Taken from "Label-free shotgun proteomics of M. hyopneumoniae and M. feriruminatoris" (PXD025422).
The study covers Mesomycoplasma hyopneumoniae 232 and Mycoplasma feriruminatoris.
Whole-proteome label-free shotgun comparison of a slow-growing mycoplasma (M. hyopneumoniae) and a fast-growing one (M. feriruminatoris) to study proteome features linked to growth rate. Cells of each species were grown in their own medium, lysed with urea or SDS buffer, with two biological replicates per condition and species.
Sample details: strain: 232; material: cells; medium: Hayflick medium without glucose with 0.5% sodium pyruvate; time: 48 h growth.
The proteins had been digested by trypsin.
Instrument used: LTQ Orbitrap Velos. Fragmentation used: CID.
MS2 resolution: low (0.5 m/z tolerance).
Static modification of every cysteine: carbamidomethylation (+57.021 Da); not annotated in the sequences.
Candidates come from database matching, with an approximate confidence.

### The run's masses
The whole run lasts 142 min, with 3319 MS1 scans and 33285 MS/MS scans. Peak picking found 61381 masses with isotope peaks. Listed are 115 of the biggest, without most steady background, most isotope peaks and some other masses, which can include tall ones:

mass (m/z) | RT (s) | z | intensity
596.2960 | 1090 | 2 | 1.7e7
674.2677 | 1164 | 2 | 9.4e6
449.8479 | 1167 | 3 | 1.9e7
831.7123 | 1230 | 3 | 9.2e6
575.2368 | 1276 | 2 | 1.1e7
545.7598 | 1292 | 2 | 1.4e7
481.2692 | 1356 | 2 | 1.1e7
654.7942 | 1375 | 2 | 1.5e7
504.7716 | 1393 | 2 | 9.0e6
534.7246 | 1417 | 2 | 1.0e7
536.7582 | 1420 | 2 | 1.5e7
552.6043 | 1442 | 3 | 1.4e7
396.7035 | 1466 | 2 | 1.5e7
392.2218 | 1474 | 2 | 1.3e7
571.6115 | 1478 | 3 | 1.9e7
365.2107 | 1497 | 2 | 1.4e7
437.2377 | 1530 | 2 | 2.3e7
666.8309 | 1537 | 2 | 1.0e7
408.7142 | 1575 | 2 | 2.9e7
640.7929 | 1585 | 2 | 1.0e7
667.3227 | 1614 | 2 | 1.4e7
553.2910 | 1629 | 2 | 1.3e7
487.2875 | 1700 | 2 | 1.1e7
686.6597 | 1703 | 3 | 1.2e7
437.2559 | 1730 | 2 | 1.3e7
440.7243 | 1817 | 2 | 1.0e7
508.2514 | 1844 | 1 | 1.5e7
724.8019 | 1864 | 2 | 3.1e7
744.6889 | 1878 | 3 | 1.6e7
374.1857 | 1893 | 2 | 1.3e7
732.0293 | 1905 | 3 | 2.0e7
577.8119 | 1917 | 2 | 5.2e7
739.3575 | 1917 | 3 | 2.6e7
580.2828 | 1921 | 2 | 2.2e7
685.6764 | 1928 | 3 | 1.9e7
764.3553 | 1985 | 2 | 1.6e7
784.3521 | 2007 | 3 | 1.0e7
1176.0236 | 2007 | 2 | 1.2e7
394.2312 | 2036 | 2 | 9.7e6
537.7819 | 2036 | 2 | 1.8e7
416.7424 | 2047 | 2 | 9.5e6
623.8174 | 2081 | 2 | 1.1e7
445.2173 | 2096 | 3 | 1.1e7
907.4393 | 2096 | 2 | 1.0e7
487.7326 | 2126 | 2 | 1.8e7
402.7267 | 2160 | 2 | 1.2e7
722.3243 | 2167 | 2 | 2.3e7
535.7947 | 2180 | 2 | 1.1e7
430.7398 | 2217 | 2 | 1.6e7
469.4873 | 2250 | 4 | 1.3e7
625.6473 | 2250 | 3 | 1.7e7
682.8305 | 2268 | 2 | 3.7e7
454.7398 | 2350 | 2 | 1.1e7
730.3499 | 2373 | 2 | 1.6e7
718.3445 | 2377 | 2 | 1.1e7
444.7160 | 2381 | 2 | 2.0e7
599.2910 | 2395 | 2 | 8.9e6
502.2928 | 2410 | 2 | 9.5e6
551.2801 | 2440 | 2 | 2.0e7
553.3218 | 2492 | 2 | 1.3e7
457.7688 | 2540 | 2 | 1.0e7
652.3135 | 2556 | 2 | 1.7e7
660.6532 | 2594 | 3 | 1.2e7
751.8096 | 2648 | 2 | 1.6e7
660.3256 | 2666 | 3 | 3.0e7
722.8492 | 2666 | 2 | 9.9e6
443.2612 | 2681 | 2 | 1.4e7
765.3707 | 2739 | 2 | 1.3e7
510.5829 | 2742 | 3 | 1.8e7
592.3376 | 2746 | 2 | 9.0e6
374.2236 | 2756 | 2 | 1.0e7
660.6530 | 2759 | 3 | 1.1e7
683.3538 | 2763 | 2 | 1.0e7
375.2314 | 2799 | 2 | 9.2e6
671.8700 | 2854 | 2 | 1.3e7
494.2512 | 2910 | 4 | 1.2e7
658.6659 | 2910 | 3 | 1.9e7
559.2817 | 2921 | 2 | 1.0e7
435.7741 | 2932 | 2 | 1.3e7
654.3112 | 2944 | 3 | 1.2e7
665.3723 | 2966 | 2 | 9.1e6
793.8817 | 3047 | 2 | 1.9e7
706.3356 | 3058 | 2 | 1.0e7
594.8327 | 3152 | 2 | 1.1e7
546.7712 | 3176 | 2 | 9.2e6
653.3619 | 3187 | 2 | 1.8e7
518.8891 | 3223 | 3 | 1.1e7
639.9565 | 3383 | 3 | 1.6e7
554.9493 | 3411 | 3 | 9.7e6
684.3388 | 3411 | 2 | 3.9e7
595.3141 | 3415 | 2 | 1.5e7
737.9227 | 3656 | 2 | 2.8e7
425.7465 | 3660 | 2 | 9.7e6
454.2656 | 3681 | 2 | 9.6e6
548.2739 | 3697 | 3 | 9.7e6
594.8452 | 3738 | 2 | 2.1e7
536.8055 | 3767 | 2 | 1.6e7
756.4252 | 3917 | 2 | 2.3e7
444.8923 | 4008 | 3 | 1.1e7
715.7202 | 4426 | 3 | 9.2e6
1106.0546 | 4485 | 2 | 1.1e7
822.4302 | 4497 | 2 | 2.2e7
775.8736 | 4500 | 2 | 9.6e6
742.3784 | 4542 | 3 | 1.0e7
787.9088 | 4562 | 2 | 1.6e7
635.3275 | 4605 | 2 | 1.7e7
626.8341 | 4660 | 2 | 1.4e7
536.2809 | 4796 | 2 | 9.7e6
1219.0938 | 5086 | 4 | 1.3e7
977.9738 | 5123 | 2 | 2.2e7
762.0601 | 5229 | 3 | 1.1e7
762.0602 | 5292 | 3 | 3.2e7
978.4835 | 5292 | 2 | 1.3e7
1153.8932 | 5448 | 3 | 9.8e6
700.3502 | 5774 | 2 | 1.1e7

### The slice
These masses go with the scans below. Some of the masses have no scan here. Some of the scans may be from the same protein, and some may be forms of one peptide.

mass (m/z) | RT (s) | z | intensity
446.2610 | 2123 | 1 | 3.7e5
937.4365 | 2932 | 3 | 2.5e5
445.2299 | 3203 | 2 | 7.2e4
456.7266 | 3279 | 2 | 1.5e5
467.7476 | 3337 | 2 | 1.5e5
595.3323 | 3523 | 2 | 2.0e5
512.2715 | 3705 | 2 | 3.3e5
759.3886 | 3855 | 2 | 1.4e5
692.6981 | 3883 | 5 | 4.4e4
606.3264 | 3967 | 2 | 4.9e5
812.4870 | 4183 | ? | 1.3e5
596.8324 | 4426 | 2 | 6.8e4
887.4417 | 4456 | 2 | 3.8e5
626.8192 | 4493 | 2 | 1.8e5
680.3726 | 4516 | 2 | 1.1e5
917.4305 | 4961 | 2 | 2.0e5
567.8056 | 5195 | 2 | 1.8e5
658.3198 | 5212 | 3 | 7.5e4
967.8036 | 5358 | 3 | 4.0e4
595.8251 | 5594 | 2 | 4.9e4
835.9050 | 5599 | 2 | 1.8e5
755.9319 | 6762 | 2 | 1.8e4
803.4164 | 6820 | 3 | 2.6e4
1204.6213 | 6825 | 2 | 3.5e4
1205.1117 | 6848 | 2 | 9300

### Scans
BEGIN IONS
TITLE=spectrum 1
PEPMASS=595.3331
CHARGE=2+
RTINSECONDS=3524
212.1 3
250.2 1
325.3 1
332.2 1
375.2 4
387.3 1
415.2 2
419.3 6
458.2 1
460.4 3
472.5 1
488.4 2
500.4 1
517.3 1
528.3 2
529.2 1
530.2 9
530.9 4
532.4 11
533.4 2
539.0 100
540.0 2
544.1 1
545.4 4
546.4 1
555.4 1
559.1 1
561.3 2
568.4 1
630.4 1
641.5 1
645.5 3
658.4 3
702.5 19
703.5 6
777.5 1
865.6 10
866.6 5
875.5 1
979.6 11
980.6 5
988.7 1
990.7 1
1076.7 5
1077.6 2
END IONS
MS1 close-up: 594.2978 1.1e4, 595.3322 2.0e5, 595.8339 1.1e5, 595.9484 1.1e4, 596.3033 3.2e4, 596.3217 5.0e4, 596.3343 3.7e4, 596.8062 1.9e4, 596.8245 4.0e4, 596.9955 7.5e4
Suggested sequence: IPNYGIISGQK - 99%
Explained peaks: {"y10^2": 539.0, "y7": 702.5, "y9": 979.6, "y5": 532.4, "y8": 865.6, "y10-H2O^2": 530.2, "y7 M+1": 703.5, "y4": 419.3, "y9 M+1": 980.6, "y8 M+1": 866.6, "y10": 1076.7, "b5": 545.4, "y6": 645.5, "b6": 658.4, "a4": 460.4, "b5-NH3": 528.3, "b4": 488.4, "y5 M+1": 533.4, "y10 M+1": 1077.6, "y3": 332.2, "b5 M+1": 546.4, "b5-NH3 M+1": 529.2}

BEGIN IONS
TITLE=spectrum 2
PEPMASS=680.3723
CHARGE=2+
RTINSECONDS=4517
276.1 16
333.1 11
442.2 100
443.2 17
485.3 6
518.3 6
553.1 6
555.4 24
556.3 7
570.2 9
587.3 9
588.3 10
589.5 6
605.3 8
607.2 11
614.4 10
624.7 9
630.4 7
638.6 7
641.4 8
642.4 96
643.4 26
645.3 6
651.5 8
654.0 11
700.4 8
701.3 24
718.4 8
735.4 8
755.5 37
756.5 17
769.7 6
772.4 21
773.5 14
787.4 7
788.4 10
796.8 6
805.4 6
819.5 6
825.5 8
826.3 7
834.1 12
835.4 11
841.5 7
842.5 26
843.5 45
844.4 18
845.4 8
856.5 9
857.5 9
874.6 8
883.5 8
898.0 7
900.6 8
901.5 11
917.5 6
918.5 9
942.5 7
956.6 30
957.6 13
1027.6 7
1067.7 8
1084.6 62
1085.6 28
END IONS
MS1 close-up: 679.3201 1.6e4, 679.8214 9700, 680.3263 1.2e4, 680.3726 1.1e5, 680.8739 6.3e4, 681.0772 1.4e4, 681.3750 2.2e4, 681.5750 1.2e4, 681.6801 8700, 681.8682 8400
Suggested sequence: FQGANSISLPGLR - 99%
Explained peaks: {"y4": 442.2, "y6": 642.4, "y11": 1084.6, "y7": 755.5, "y9": 956.6, "y11 M+1": 1085.6, "y8": 842.5, "y6 M+1": 643.4, "b7-NH3": 701.3, "y5": 555.4, "y4 M+1": 443.2, "y7 M+1": 756.5, "b2": 276.1, "y9 M+1": 957.6, "b9-NH3": 901.5, "b3": 333.1, "b8-NH3": 788.4, "b6-NH3": 588.3, "b6-H2O": 587.3, "b9": 918.5, "b7-H2O": 700.4, "b7": 718.4, "b9-H2O": 900.6, "b6": 605.3, "y5 M+1": 556.3, "y10": 1027.6, "b8-H2O": 787.4, "b5": 518.3, "b8": 805.4}

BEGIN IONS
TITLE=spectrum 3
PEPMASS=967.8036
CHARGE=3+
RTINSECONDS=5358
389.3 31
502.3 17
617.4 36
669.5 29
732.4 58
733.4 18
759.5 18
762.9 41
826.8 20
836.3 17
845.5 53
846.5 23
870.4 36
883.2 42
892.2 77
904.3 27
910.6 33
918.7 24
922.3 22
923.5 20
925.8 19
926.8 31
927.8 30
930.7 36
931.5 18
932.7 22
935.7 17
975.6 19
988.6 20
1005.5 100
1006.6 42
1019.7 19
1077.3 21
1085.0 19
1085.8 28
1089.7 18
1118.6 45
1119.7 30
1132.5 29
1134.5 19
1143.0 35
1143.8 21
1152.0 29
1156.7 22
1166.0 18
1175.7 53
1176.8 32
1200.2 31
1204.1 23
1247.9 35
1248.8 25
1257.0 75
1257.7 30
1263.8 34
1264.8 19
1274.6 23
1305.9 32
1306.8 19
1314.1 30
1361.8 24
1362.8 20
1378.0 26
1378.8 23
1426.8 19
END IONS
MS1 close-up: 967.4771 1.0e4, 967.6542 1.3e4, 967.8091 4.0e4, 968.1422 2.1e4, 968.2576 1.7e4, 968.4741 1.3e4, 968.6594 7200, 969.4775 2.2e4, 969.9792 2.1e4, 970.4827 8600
Suggested sequence: SLAHPDLNNSTIYLN(deam)ELCLDDLNQK - 60%; else SLAHPDLNN(deam)STIYLNELCLDDLNQK - 15%; else SLAHPDLN(deam)NSTIYLNELCLDDLNQK - 10%
Explained peaks for the first candidate: {"y8": 1005.5, "b22^2": 1257.0, "y6": 732.4, "y7": 845.5, "y9": 1118.6, "y8 M+1": 1006.6, "y5": 617.4, "b20^2": 1143.0, "b12": 1263.8, "y3": 389.3, "y9 M+1": 1119.7, "b23^2": 1314.1, "b19^2": 1085.8, "y7 M+1": 846.5, "b12 M+1": 1264.8, "b13": 1426.8, "y6 M+1": 733.4, "y4": 502.3}

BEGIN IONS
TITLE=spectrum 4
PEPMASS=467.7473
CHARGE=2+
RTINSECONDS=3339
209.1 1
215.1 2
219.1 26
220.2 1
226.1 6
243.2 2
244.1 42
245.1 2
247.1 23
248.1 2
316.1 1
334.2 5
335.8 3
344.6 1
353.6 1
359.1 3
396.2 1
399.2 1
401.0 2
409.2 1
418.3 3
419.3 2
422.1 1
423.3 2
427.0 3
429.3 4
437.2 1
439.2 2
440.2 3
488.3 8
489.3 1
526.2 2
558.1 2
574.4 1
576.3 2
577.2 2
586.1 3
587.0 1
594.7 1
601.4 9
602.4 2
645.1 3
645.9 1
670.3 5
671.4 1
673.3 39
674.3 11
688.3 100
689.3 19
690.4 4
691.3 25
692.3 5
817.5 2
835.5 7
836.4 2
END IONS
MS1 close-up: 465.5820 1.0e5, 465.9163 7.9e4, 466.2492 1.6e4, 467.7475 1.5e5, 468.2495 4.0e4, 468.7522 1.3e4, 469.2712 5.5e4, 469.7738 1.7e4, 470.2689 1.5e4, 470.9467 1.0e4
Suggested sequence: VFSLEDPK - 99%
Explained peaks: {"y6": 688.3, "y2": 244.1, "b6-H2O": 673.3, "a2": 219.1, "b6": 691.3, "b2": 247.1, "y6 M+1": 689.3, "b6-H2O M+1": 674.3, "y5": 601.4, "y4": 488.3, "y7": 835.5, "y2-H2O": 226.1, "b6 M+1": 692.3, "b3": 334.2, "y6-H2O": 670.3, "b4-H2O": 429.3, "y3": 359.1, "y7^2": 418.3, "y7-H2O": 817.5, "y7 M+1": 836.4, "y5 M+1": 602.4, "y6-H2O M+1": 671.4, "y4 M+1": 489.3}

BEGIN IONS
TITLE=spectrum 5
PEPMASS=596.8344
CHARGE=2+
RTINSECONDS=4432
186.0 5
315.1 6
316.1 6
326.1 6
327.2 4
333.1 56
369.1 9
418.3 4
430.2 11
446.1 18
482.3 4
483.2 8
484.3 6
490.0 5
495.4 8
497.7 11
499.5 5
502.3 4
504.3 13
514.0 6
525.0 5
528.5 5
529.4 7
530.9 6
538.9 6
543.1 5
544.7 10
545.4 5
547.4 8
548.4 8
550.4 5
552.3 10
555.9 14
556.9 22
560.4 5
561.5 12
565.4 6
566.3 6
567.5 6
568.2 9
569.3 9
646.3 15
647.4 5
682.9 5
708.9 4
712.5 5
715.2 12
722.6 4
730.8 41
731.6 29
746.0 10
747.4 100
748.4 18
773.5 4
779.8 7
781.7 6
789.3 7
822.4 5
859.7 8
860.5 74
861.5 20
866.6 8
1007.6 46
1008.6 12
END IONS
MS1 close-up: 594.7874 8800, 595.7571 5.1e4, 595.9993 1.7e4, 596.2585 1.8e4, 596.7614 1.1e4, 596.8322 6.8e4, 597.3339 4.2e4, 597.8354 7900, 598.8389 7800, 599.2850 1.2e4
Suggested sequence: NAFITTN(deam)GILK - 98%
Explained peaks: {"y7": 747.4, "y8": 860.5, "b3": 333.1, "y9": 1007.6, "y8 M+1": 861.5, "b4": 446.1, "y7 M+1": 748.4, "y6": 646.3, "y9^2": 504.3, "y9 M+1": 1008.6, "y4": 430.2, "b5": 547.4, "b3-NH3": 316.1, "b3-H2O": 315.1, "b2": 186.0, "y6 M+1": 647.4, "y5": 545.4, "a4": 418.3}

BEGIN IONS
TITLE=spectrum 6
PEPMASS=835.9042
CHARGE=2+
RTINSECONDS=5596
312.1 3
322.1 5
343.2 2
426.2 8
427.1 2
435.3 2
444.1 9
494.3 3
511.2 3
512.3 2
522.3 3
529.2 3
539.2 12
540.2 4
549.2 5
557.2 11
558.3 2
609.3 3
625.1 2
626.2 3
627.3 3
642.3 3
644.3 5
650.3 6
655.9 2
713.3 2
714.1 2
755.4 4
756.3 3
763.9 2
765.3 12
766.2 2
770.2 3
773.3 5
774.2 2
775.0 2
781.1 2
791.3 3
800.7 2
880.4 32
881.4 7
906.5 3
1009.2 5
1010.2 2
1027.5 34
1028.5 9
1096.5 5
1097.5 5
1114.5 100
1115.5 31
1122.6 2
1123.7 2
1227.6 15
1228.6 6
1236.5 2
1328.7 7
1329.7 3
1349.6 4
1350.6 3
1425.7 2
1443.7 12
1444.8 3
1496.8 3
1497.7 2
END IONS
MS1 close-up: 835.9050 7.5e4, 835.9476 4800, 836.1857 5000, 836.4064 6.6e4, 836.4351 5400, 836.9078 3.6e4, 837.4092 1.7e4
Suggested sequence: NLDTISFDDTNLFR - 99%
Explained peaks: {"y9": 1114.5, "y8": 1027.5, "y7": 880.4, "y9 M+1": 1115.5, "y10": 1227.6, "b5-H2O": 539.2, "y12": 1443.7, "y6": 765.3, "b5": 557.2, "y8 M+1": 1028.5, "b4": 444.1, "b4-H2O": 426.2, "y7 M+1": 881.4, "y11": 1328.7, "y5": 650.3, "y10 M+1": 1228.6, "y2": 322.1, "y9-H2O": 1096.5, "b6": 644.3, "y4": 549.2, "b7-H2O": 773.3, "b12": 1349.6, "y12 M+1": 1444.8, "b13": 1496.8, "b7": 791.3, "b6-H2O": 626.2, "y11 M+1": 1329.7, "b8": 906.5, "a5": 529.2, "b12 M+1": 1350.6, "y3": 435.3, "y12-H2O": 1425.7, "b7-H2O M+1": 774.2, "b10": 1122.6, "y6 M+1": 766.2, "b3": 343.2, "b13 M+1": 1497.7, "b11": 1236.5, "b5 M+1": 558.3}

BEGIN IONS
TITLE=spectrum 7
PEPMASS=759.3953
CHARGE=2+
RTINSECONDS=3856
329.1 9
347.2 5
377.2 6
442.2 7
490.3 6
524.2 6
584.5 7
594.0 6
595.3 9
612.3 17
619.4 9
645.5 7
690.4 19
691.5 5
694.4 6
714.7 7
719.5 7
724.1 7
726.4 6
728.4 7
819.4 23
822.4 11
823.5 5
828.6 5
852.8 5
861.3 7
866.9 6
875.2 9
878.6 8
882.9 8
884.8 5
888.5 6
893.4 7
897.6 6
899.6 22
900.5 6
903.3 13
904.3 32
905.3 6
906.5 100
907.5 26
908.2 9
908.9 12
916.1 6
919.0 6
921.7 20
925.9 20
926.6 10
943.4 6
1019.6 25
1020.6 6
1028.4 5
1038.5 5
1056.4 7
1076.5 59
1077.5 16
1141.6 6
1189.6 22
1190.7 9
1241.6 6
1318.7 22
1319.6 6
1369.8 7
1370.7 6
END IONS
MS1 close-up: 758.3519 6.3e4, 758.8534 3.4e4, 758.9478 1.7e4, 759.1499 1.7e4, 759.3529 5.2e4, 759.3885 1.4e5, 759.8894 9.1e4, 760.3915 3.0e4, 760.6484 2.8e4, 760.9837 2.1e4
Suggested sequence: AQELGISEAELTEK - 90%
Explained peaks: {"y8": 906.5, "y10": 1076.5, "y8 M+1": 907.5, "y9": 1019.6, "y7": 819.4, "y11": 1189.6, "y12": 1318.7, "y6": 690.4, "b6": 612.3, "y10 M+1": 1077.5, "y5": 619.4, "b3": 329.1, "b6-NH3": 595.3, "y11 M+1": 1190.7, "a6": 584.5, "b4": 442.2, "y4": 490.3, "b11": 1141.6, "y12 M+1": 1319.6, "y3": 377.2, "y9 M+1": 1020.6, "y8-H2O": 888.5, "y6 M+1": 691.5, "b10": 1028.4}

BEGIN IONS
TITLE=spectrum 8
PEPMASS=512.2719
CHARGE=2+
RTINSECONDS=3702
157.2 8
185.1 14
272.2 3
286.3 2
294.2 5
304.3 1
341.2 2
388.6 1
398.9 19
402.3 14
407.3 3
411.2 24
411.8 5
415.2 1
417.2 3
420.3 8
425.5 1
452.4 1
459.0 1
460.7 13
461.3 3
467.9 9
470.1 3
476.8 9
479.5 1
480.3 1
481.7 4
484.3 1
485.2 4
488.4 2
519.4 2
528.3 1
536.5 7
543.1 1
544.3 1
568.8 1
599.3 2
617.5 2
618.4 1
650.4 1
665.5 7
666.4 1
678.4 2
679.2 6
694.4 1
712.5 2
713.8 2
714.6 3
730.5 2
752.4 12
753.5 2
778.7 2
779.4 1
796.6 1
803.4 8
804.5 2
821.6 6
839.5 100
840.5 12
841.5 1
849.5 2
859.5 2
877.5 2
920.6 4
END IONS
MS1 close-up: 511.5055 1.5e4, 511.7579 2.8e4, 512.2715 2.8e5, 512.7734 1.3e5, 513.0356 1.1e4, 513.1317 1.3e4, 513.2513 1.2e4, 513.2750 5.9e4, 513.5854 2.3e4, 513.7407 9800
Suggested sequence: ALSSEELFK - 99%
Explained peaks: {"y7": 839.5, "y7-H2O^2": 411.2, "b2": 185.1, "y6": 752.4, "y7 M+1": 840.5, "y8^2": 476.8, "y8-H2O^2": 467.9, "a2": 157.2, "y7^2": 420.3, "y4": 536.5, "y5": 665.5, "y7-H2O": 821.6, "y2": 294.2, "b3": 272.2, "y3": 407.3, "y6 M+1": 753.5, "b8-H2O": 859.5, "a8": 849.5, "b8": 877.5, "y4-NH3": 519.4, "y5 M+1": 666.4}

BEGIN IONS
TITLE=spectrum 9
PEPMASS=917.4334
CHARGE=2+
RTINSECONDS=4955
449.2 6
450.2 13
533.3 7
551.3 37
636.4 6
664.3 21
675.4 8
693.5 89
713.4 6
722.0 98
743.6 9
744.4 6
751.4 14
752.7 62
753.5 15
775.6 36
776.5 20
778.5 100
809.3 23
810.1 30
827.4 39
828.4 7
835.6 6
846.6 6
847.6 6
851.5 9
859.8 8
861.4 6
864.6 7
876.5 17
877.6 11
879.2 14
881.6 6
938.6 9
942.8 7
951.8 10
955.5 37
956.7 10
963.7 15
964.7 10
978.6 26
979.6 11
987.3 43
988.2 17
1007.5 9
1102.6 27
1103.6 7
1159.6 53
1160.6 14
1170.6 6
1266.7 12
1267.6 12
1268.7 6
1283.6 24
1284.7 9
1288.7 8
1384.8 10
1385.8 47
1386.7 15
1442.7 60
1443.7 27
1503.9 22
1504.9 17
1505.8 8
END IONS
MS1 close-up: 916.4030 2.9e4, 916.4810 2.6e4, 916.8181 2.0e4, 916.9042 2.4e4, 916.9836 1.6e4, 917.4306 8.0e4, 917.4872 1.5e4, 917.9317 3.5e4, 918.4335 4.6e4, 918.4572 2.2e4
Suggested sequence: DYLGPEGFQYITSESK - 99%
Explained peaks: {"y14^2": 778.5, "y13^2": 722.0, "y12^2": 693.5, "y13": 1442.7, "y10": 1159.6, "y12": 1385.8, "y7": 827.4, "y5": 551.3, "y8": 955.5, "y13 M+1": 1443.7, "y9": 1102.6, "b11": 1283.6, "y6": 664.3, "y12 M+1": 1386.7, "y10 M+1": 1160.6, "y4": 450.2, "b11-NH3 M+1": 1267.6, "b11-NH3": 1266.7, "y8 M+1": 956.7, "b12": 1384.8, "b9": 1007.5, "b11 M+1": 1284.7, "y8-NH3": 938.6, "b6": 675.4, "y15^2": 859.8, "y11": 1288.7, "y7 M+1": 828.4, "y9 M+1": 1103.6, "y5-H2O": 533.3, "b8-H2O": 861.4, "b10": 1170.6, "b4": 449.2}

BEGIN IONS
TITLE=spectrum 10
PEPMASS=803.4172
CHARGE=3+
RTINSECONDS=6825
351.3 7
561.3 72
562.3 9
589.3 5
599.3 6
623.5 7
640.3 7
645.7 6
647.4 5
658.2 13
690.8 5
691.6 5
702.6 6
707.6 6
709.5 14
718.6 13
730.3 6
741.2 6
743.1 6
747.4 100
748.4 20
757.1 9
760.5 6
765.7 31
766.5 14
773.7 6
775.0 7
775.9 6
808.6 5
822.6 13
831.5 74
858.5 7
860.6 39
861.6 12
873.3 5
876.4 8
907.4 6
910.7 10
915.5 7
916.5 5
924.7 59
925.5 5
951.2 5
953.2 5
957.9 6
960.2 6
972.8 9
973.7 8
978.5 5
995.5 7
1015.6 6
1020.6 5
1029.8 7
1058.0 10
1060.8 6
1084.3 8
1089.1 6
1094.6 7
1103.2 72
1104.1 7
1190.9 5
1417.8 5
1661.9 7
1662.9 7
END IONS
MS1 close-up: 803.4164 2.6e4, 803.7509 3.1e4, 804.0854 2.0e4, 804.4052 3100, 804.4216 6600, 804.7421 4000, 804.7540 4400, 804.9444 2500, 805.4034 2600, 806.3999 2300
Suggested sequence: LQSISESLNSSSDSLLWPLFGK - 90%
Explained peaks: {"y6": 747.4, "b16^2": 831.5, "y5": 561.3, "b20^2": 1103.2, "b17^2": 924.7, "y7": 860.6, "b15-H2O^2": 765.7, "y6 M+1": 748.4, "b14-H2O^2": 709.5, "b14^2": 718.6, "b16-H2O^2": 822.6, "b6": 658.2, "y7 M+1": 861.6, "b18^2 or b9": 972.8, "y5 M+1": 562.3, "y20^2": 1084.3, "b16": 1661.9, "b19^2": 1029.8, "b17-H2O^2": 915.5, "y3": 351.3, "b8": 858.5, "b6-H2O": 640.3, "b16 M+1": 1662.9, "b15^2": 775.0, "y9": 1060.8, "b19-H2O^2": 1020.6, "b14-H2O": 1417.8}

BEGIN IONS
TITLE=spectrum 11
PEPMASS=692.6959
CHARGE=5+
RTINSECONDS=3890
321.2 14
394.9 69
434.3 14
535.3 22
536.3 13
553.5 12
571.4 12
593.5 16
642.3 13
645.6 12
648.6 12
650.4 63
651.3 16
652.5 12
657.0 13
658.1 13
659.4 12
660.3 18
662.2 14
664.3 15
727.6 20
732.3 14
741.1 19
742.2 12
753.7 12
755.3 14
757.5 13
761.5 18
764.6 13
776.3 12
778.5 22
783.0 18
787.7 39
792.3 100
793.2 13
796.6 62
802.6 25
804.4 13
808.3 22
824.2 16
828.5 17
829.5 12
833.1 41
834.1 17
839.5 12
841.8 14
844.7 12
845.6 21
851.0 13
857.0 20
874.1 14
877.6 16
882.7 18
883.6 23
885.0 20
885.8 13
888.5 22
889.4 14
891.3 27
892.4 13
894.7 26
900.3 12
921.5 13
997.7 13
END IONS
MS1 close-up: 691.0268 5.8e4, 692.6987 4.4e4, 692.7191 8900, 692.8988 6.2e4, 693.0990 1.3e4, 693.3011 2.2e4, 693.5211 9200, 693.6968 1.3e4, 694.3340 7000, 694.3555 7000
Suggested sequence: unknown

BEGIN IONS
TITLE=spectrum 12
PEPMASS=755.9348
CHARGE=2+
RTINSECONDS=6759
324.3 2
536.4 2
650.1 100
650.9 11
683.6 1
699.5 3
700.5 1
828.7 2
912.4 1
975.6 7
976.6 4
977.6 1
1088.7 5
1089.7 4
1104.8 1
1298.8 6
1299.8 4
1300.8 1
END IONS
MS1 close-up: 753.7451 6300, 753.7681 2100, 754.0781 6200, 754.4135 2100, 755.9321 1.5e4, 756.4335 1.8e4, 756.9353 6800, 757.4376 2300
Suggested sequence: IVPILFEYEFLK - 99%
Explained peaks: {"y10^2": 650.1, "y10": 1298.8, "y8": 1088.7, "y10 M+1": 1299.8, "y8 M+1": 1089.7, "y5": 699.5, "y6": 828.7, "b9": 1104.8, "b6": 683.6, "y5 M+1": 700.5}

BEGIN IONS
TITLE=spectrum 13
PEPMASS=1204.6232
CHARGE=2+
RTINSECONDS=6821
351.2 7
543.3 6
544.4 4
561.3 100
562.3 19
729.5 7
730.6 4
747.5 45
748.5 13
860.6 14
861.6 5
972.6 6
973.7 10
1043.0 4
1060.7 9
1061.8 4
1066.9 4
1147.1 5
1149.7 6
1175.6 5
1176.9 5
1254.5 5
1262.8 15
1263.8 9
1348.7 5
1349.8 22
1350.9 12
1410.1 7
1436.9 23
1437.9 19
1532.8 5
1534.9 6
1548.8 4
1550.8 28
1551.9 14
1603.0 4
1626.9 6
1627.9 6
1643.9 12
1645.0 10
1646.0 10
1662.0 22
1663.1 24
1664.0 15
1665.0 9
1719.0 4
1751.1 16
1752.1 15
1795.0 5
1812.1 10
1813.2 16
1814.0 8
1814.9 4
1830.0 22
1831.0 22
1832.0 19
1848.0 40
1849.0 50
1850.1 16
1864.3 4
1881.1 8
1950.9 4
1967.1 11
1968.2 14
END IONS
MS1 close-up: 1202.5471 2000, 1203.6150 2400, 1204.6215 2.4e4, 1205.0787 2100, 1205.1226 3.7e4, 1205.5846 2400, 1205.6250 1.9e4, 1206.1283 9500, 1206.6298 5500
The same neutral mass as scan 10, in a different charge state and at about the same time. Recurring here: that scan's b16, y3, y5, y6, y7 and y9.
Suggested sequence: LQSISESLNSSSDSLLWPLFGK - 99%
Explained peaks: {"y5": 561.3, "b17 M+1": 1849.0, "y6": 747.5, "b17": 1848.0, "y14": 1550.8, "b16 M+1": 1663.1, "y13": 1436.9, "b17-H2O M+1": 1831.0, "b17-H2O": 1830.0, "y12": 1349.8, "b16": 1662.0, "y5 M+1": 562.3, "y13 M+1": 1437.9, "y16": 1751.1, "y15": 1664.0, "y11": 1262.8, "y16 M+1": 1752.1, "y7": 860.6, "y18 M+1": 1968.2, "y14 M+1": 1551.9, "y6 M+1": 748.5, "b16-H2O": 1643.9, "y12 M+1": 1350.9, "y18": 1967.1, "b16-H2O M+1": 1645.0, "y8": 973.7, "y11 M+1": 1263.8, "y15 M+1": 1665.0, "y9": 1060.7, "y3": 351.2, "y6-H2O": 729.5, "b9": 972.6, "y14-H2O": 1532.8, "y7 M+1": 861.6, "y10": 1175.6, "b13": 1348.7, "y6-H2O M+1": 730.6, "y9 M+1": 1061.8, "b15": 1548.8}

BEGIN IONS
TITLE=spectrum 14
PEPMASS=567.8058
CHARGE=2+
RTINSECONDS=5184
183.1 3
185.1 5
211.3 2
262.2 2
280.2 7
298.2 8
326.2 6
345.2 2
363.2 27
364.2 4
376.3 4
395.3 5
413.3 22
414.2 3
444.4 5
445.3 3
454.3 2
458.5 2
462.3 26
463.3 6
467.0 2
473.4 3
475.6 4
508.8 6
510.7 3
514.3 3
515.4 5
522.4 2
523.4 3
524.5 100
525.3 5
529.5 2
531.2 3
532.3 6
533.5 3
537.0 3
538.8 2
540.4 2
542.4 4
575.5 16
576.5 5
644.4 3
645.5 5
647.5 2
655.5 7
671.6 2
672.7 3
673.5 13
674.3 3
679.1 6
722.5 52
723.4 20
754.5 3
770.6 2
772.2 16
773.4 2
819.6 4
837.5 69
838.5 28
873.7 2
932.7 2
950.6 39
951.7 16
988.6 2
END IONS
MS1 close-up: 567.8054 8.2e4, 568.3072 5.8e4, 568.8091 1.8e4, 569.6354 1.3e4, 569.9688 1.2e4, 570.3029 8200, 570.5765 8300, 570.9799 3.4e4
Suggested sequence: SPLDFLVTDK - 99%
Explained peaks: {"y9^2": 524.5, "y7": 837.5, "y6": 722.5, "y8": 950.6, "y7 M+1": 838.5, "y3": 363.2, "y4": 462.3, "b4": 413.3, "y6 M+1": 723.4, "y5": 575.5, "y8 M+1": 951.7, "b6": 673.5, "b3": 298.2, "b6-H2O": 655.5, "b3-H2O": 280.2, "a5": 532.3, "y4 M+1": 463.3, "y5 M+1": 576.5, "b2": 185.1, "b4-H2O": 395.3, "y7-H2O": 819.6, "y3 M+1": 364.2, "b7-H2O": 754.5, "b6 M+1": 674.3, "b4 M+1": 414.2, "y3-H2O": 345.2, "y8-H2O": 932.7, "y2": 262.2, "b9": 988.6, "b8": 873.7}

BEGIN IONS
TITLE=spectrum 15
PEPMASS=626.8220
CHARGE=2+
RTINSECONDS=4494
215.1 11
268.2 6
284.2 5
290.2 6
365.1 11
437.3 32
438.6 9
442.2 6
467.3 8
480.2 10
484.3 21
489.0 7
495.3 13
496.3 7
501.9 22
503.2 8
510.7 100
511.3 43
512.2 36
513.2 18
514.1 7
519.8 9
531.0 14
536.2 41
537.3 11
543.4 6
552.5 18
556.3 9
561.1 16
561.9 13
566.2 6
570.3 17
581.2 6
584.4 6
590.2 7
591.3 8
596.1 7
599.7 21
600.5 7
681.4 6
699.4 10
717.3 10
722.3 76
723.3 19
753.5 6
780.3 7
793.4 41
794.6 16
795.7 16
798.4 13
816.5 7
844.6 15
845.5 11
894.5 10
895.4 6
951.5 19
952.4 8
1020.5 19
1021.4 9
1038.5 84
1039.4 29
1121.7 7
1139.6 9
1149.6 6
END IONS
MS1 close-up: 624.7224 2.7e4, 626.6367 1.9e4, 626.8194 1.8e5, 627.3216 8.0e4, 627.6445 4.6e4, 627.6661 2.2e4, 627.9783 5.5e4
Suggested sequence: ITSGTAWVFDR - 99%
Explained peaks: {"y9-H2O^2": 510.7, "y9": 1038.5, "y5": 722.3, "y6": 793.4, "y4": 536.2, "y3": 437.3, "y9 M+1": 1039.4, "y5 M+1": 723.3, "y8": 951.5, "y9-H2O": 1020.5, "y10^2": 570.3, "b8-H2O": 798.4, "b2": 215.1, "y4 M+1": 537.3, "b7": 717.3, "b7-H2O": 699.4, "y7": 894.5, "y9^2": 519.8, "y10": 1139.6, "y8 M+1": 952.4, "y8-H2O^2": 467.3, "b8": 816.5, "y7 M+1": 895.4, "y2": 290.2, "b5-H2O": 442.2, "b3-H2O": 284.2}

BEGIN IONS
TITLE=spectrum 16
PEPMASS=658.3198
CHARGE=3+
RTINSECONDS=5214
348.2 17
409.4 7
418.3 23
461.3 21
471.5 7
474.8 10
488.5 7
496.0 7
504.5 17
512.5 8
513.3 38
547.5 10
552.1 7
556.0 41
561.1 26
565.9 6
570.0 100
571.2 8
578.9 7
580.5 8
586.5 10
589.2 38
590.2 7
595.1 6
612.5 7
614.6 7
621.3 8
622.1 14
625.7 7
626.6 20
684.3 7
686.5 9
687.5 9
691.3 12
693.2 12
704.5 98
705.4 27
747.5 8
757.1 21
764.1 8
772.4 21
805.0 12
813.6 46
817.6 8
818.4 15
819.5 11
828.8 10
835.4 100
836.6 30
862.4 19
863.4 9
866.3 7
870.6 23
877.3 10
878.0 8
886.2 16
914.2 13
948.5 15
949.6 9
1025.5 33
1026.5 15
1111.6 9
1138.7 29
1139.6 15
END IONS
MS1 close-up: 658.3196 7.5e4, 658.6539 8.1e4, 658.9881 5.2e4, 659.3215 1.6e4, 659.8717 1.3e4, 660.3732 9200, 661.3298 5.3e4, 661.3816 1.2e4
Suggested sequence: DSNIRFEYLMDQLNSK - 99%
Explained peaks: {"b9^2": 570.0, "y7": 835.4, "y6": 704.5, "b13^2": 813.6, "b8^2": 513.3, "y5": 589.2, "b8": 1025.5, "y7 M+1": 836.6, "b9": 1138.7, "b14^2": 870.6, "y7^2": 418.3, "b12^2": 757.1, "y12^2": 772.4, "y4": 461.3, "b7": 862.4, "y3": 348.2, "y14^2": 886.2, "y8": 948.5, "y7-NH3": 818.4, "b9 M+1": 1139.6, "b8 M+1": 1026.5, "b15^2": 914.2, "b11^2": 693.2, "y8^2": 474.8, "y13^2": 828.8, "b5": 586.5, "y8 M+1": 949.6, "y9": 1111.6, "b7 M+1": 863.4, "y5 M+1": 590.2}

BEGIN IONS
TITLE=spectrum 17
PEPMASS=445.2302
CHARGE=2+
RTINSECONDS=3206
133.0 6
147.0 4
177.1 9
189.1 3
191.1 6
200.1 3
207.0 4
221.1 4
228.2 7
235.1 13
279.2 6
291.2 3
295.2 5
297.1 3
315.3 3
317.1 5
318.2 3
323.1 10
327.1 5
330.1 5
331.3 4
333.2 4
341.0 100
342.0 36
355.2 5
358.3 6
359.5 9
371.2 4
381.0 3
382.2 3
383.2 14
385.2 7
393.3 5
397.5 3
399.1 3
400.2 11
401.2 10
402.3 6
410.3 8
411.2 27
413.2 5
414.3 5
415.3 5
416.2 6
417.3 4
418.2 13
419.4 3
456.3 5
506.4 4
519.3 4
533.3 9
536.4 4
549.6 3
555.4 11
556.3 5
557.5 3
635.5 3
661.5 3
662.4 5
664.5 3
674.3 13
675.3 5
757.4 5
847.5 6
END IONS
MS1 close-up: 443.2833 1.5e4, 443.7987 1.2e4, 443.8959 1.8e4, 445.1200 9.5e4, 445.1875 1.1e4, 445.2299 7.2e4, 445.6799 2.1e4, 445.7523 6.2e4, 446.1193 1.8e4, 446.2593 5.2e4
Suggested sequence: no confident match

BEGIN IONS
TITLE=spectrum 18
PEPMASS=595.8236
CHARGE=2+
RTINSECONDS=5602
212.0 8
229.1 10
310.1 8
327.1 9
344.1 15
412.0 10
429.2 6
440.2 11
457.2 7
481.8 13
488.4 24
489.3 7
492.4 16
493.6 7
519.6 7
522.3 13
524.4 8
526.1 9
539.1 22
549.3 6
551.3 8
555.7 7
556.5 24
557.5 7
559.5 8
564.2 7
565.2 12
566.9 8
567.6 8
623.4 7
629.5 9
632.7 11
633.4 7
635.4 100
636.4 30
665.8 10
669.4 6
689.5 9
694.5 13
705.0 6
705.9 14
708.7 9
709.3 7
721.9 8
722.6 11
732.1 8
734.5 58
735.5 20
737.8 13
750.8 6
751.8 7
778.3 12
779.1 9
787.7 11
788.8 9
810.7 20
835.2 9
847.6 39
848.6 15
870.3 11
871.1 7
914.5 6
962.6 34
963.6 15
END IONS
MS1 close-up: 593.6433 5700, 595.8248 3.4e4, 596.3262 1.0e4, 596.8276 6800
Suggested sequence: NNDLVFDILK - 95%
Explained peaks: {"y5": 635.4, "y6": 734.5, "y7": 847.6, "y8": 962.6, "y5 M+1": 636.4, "y4": 488.4, "y9^2": 539.1, "y6 M+1": 735.5, "b3": 344.1, "y8 M+1": 963.6, "y7 M+1": 848.6, "y8^2": 481.8, "b4-NH3": 440.2, "b2": 229.1, "b3-NH3": 327.1, "b2-NH3": 212.0, "b4": 457.2, "y4 M+1": 489.3, "a4": 429.2, "b8-NH3": 914.5}

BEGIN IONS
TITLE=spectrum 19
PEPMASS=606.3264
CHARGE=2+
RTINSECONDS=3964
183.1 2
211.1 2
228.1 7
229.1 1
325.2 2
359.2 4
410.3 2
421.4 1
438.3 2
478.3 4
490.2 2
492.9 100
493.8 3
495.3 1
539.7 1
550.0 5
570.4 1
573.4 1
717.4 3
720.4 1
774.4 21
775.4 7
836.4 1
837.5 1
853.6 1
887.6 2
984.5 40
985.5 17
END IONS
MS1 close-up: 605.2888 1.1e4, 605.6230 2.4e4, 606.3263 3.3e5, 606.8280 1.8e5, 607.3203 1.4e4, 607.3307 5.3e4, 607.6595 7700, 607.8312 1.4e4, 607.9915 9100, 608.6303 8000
Suggested sequence: INPIGLNMPDK - 99%
Explained peaks: {"y9^2": 492.9, "y9": 984.5, "y7": 774.4, "y9 M+1": 985.5, "b2": 228.1, "y7 M+1": 775.4, "y10^2": 550.0, "y3": 359.2, "b5-NH3": 478.3, "y6": 717.4, "y8": 887.6, "y4": 490.2, "b4": 438.3, "b2-NH3": 211.1, "b3": 325.2, "b5": 495.3}

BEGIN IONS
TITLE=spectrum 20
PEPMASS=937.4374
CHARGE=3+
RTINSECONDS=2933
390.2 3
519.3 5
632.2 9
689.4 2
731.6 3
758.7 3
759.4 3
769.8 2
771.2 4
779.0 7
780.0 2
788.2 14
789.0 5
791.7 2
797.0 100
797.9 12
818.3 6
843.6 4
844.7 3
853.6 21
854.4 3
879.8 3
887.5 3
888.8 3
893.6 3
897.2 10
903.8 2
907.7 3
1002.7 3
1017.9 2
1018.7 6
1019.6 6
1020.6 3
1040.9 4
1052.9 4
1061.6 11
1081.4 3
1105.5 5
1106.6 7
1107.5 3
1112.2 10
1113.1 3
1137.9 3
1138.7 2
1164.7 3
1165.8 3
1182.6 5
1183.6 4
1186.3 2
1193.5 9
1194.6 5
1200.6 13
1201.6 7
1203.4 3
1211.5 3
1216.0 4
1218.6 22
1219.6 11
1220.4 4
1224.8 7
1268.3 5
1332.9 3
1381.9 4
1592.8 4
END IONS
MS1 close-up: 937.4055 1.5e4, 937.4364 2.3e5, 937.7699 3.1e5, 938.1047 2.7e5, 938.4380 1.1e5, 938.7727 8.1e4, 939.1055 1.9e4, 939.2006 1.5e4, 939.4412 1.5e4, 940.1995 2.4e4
Suggested sequence: no confident match

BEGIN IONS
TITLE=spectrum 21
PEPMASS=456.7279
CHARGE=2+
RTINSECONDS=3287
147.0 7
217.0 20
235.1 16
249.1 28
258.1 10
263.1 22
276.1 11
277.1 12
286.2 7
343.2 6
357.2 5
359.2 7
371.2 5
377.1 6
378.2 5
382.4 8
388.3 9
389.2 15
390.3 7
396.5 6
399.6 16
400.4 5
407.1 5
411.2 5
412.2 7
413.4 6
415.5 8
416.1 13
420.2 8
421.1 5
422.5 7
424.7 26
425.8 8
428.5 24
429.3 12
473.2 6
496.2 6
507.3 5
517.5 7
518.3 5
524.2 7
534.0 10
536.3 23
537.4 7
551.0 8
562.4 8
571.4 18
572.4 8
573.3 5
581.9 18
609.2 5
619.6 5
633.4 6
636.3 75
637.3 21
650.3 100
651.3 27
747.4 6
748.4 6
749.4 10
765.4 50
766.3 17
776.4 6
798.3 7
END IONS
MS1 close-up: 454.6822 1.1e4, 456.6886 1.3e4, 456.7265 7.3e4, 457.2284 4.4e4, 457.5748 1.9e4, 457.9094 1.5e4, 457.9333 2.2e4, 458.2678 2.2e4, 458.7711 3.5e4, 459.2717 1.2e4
Suggested sequence: FDNFIEK - 99%
Explained peaks: {"y5": 650.3, "y6": 765.4, "y5 M+1": 651.3, "y4": 536.3, "b2": 263.1, "b6": 766.3, "a2": 235.1, "y3": 389.2, "y2": 276.1, "b6-NH3": 749.4, "y2-H2O": 258.1, "y1": 147.0, "y4 M+1": 537.4, "b4": 524.2, "b3-H2O": 359.2, "b3": 377.1, "a4": 496.2, "y5-NH3": 633.4, "y6-H2O": 747.4, "a5": 609.2, "y3-H2O": 371.2}

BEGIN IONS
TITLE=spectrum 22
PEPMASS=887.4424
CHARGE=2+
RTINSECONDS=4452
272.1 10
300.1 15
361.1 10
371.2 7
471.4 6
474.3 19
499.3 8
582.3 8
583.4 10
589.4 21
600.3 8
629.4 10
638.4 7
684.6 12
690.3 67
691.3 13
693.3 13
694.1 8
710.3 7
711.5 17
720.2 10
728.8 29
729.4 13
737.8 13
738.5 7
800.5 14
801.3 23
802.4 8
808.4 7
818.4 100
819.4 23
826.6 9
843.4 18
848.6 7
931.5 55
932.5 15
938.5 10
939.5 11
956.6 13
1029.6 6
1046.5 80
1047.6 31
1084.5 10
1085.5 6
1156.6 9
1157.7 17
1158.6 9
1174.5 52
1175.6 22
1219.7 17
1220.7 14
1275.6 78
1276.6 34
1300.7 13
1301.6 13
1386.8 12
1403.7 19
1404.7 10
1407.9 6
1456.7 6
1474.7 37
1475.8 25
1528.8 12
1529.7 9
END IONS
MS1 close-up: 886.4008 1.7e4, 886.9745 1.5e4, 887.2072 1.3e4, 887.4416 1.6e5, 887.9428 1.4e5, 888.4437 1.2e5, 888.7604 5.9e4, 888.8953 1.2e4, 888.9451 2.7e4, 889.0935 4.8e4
Suggested sequence: WLAQTQDIQTDLDAR - 99%
Explained peaks: {"y7": 818.4, "y9": 1046.5, "y11": 1275.6, "y6": 690.3, "y8": 931.5, "y10": 1174.5, "y13": 1474.7, "y11 M+1": 1276.6, "y9 M+1": 1047.6, "y13 M+1": 1475.8, "y7 M+1": 819.4, "y7-NH3": 801.3, "y10 M+1": 1175.6, "y5": 589.4, "y4": 474.3, "y12": 1403.7, "b7": 843.4, "b6-NH3": 711.5, "y8 M+1": 932.5, "b2": 300.1, "y6 M+1": 691.3, "y13^2": 737.8, "b11": 1300.7, "b8": 956.6, "b13": 1528.8, "b8-NH3": 939.5, "y11-H2O^2": 629.4, "b5-NH3": 583.4, "a2": 272.1, "b9": 1084.5, "b8-H2O": 938.5, "y3": 361.1, "y12 M+1": 1404.7, "y10-H2O": 1156.6, "b13 M+1": 1529.7, "y7-NH3 M+1": 802.4, "b5": 600.3, "b5-H2O": 582.3, "b4": 499.3, "b3": 371.2, "y11^2": 638.4, "b6-H2O": 710.3, "b9 M+1": 1085.5, "y9-NH3": 1029.6, "y13-H2O": 1456.7, "a4": 471.4}

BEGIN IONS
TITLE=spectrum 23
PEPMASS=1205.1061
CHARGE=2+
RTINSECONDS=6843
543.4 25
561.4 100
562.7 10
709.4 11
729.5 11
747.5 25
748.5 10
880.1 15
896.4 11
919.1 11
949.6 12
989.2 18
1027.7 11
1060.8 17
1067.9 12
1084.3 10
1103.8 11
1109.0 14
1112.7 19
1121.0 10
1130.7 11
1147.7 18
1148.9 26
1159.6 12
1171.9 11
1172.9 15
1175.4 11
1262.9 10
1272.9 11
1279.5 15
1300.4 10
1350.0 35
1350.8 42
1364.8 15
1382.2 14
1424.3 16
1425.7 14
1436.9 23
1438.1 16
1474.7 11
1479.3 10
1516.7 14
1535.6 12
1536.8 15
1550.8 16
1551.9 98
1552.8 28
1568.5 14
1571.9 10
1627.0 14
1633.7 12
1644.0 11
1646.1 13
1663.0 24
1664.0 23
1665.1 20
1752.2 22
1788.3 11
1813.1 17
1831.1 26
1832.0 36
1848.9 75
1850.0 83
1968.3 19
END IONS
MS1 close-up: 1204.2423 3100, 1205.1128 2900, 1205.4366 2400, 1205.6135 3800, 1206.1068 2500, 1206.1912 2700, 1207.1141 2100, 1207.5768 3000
Compared with scan 13, the neutral mass is about 0.97 Da heavier. The peaks in common include scan 13's y5, y6, y11 and y12.
Suggested sequence: LQSISESLN(deam)SSSDSLLWPLFGK - 80%
Explained peaks: {"y5": 561.4, "y14": 1551.9, "b17 M+1": 1850.0, "b17": 1848.9, "b17-NH3": 1832.0, "y12": 1350.0, "y14 M+1": 1552.8, "y21^2": 1148.9, "b17-H2O": 1831.1, "y5-H2O": 543.4, "y6": 747.5, "b16": 1663.0, "y13 or b14": 1436.9, "b16 M+1": 1664.0, "y16": 1752.2, "y18": 1968.3, "b11": 1147.7, "y9 or b10": 1060.8, "b16-NH3": 1646.1, "y6-H2O": 729.5, "b11-NH3": 1130.7, "y6 M+1": 748.5, "y11": 1262.9}

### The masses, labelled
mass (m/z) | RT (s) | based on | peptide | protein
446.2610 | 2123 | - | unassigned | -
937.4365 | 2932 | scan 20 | unassigned | -
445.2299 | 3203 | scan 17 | unassigned | -
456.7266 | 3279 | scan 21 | FDNFIEK | mhp244
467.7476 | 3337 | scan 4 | VFSLEDPK | mhp244
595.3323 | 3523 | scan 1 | IPNYGIISGQK | cysS
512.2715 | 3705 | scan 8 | ALSSEELFK | mhp244
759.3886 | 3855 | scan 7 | AQELGISEAELTEK | cysS
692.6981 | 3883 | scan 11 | unassigned | -
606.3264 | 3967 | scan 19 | INPIGLNMPDK | mhp244
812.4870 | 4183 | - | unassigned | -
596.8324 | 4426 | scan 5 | NAFITTN(deam)GILK | mhp244
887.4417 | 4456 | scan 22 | WLAQTQDIQTDLDAR | mhp244
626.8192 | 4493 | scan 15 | ITSGTAWVFDR | mhp244
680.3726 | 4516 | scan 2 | FQGANSISLPGLR | mhp244
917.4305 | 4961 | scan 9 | DYLGPEGFQYITSESK | mhp244
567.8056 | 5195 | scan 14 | SPLDFLVTDK | mhp244
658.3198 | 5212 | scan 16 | DSNIRFEYLMDQLNSK | mhp461
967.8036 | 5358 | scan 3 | SLAHPDLNNSTIYLN(deam)ELCLDDLNQK (site uncertain) | mhp461
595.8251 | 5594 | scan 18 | NNDLVFDILK | cysS
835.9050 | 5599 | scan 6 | NLDTISFDDTNLFR | mhp244
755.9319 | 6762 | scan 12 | IVPILFEYEFLK | mhp461
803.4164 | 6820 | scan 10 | LQSISESLNSSSDSLLWPLFGK | mhp244
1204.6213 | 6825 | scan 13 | LQSISESLNSSSDSLLWPLFGK | mhp244
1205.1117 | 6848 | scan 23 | LQSISESLN(deam)SSSDSLLWPLFGK (uncertain) | mhp244, if the peptide is right

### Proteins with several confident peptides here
- Scans 1, 7 and 18: 3 peptides of Cysteine--tRNA ligase (cysS, Q5ZZP6, Mesomycoplasma hyopneumoniae). These scans cover residues 64-77 and 125-145 of its 404 residues.
- Scans 2, 4, 5, 6, 8, 9, 10, 13, 14, 15, 19, 21 and 22: 12 peptides of DUF31 domain-containing protein (mhp244, Q601F8, Mesomycoplasma hyopneumoniae). These scans cover residues 482-503, 508-516, 614-624, 674-687, 700-715, 723-733, 787-796, 838-848, 861-873, 933-947, 951-958 and 972-978 of its 983 residues. Scan 23 may belong here too.
- Scans 3, 12 and 16: 3 peptides of Uncharacterized protein (mhp461, Q600J4, Mesomycoplasma hyopneumoniae). These scans cover residues 120-135, 566-590 and 682-693 of its 693 residues.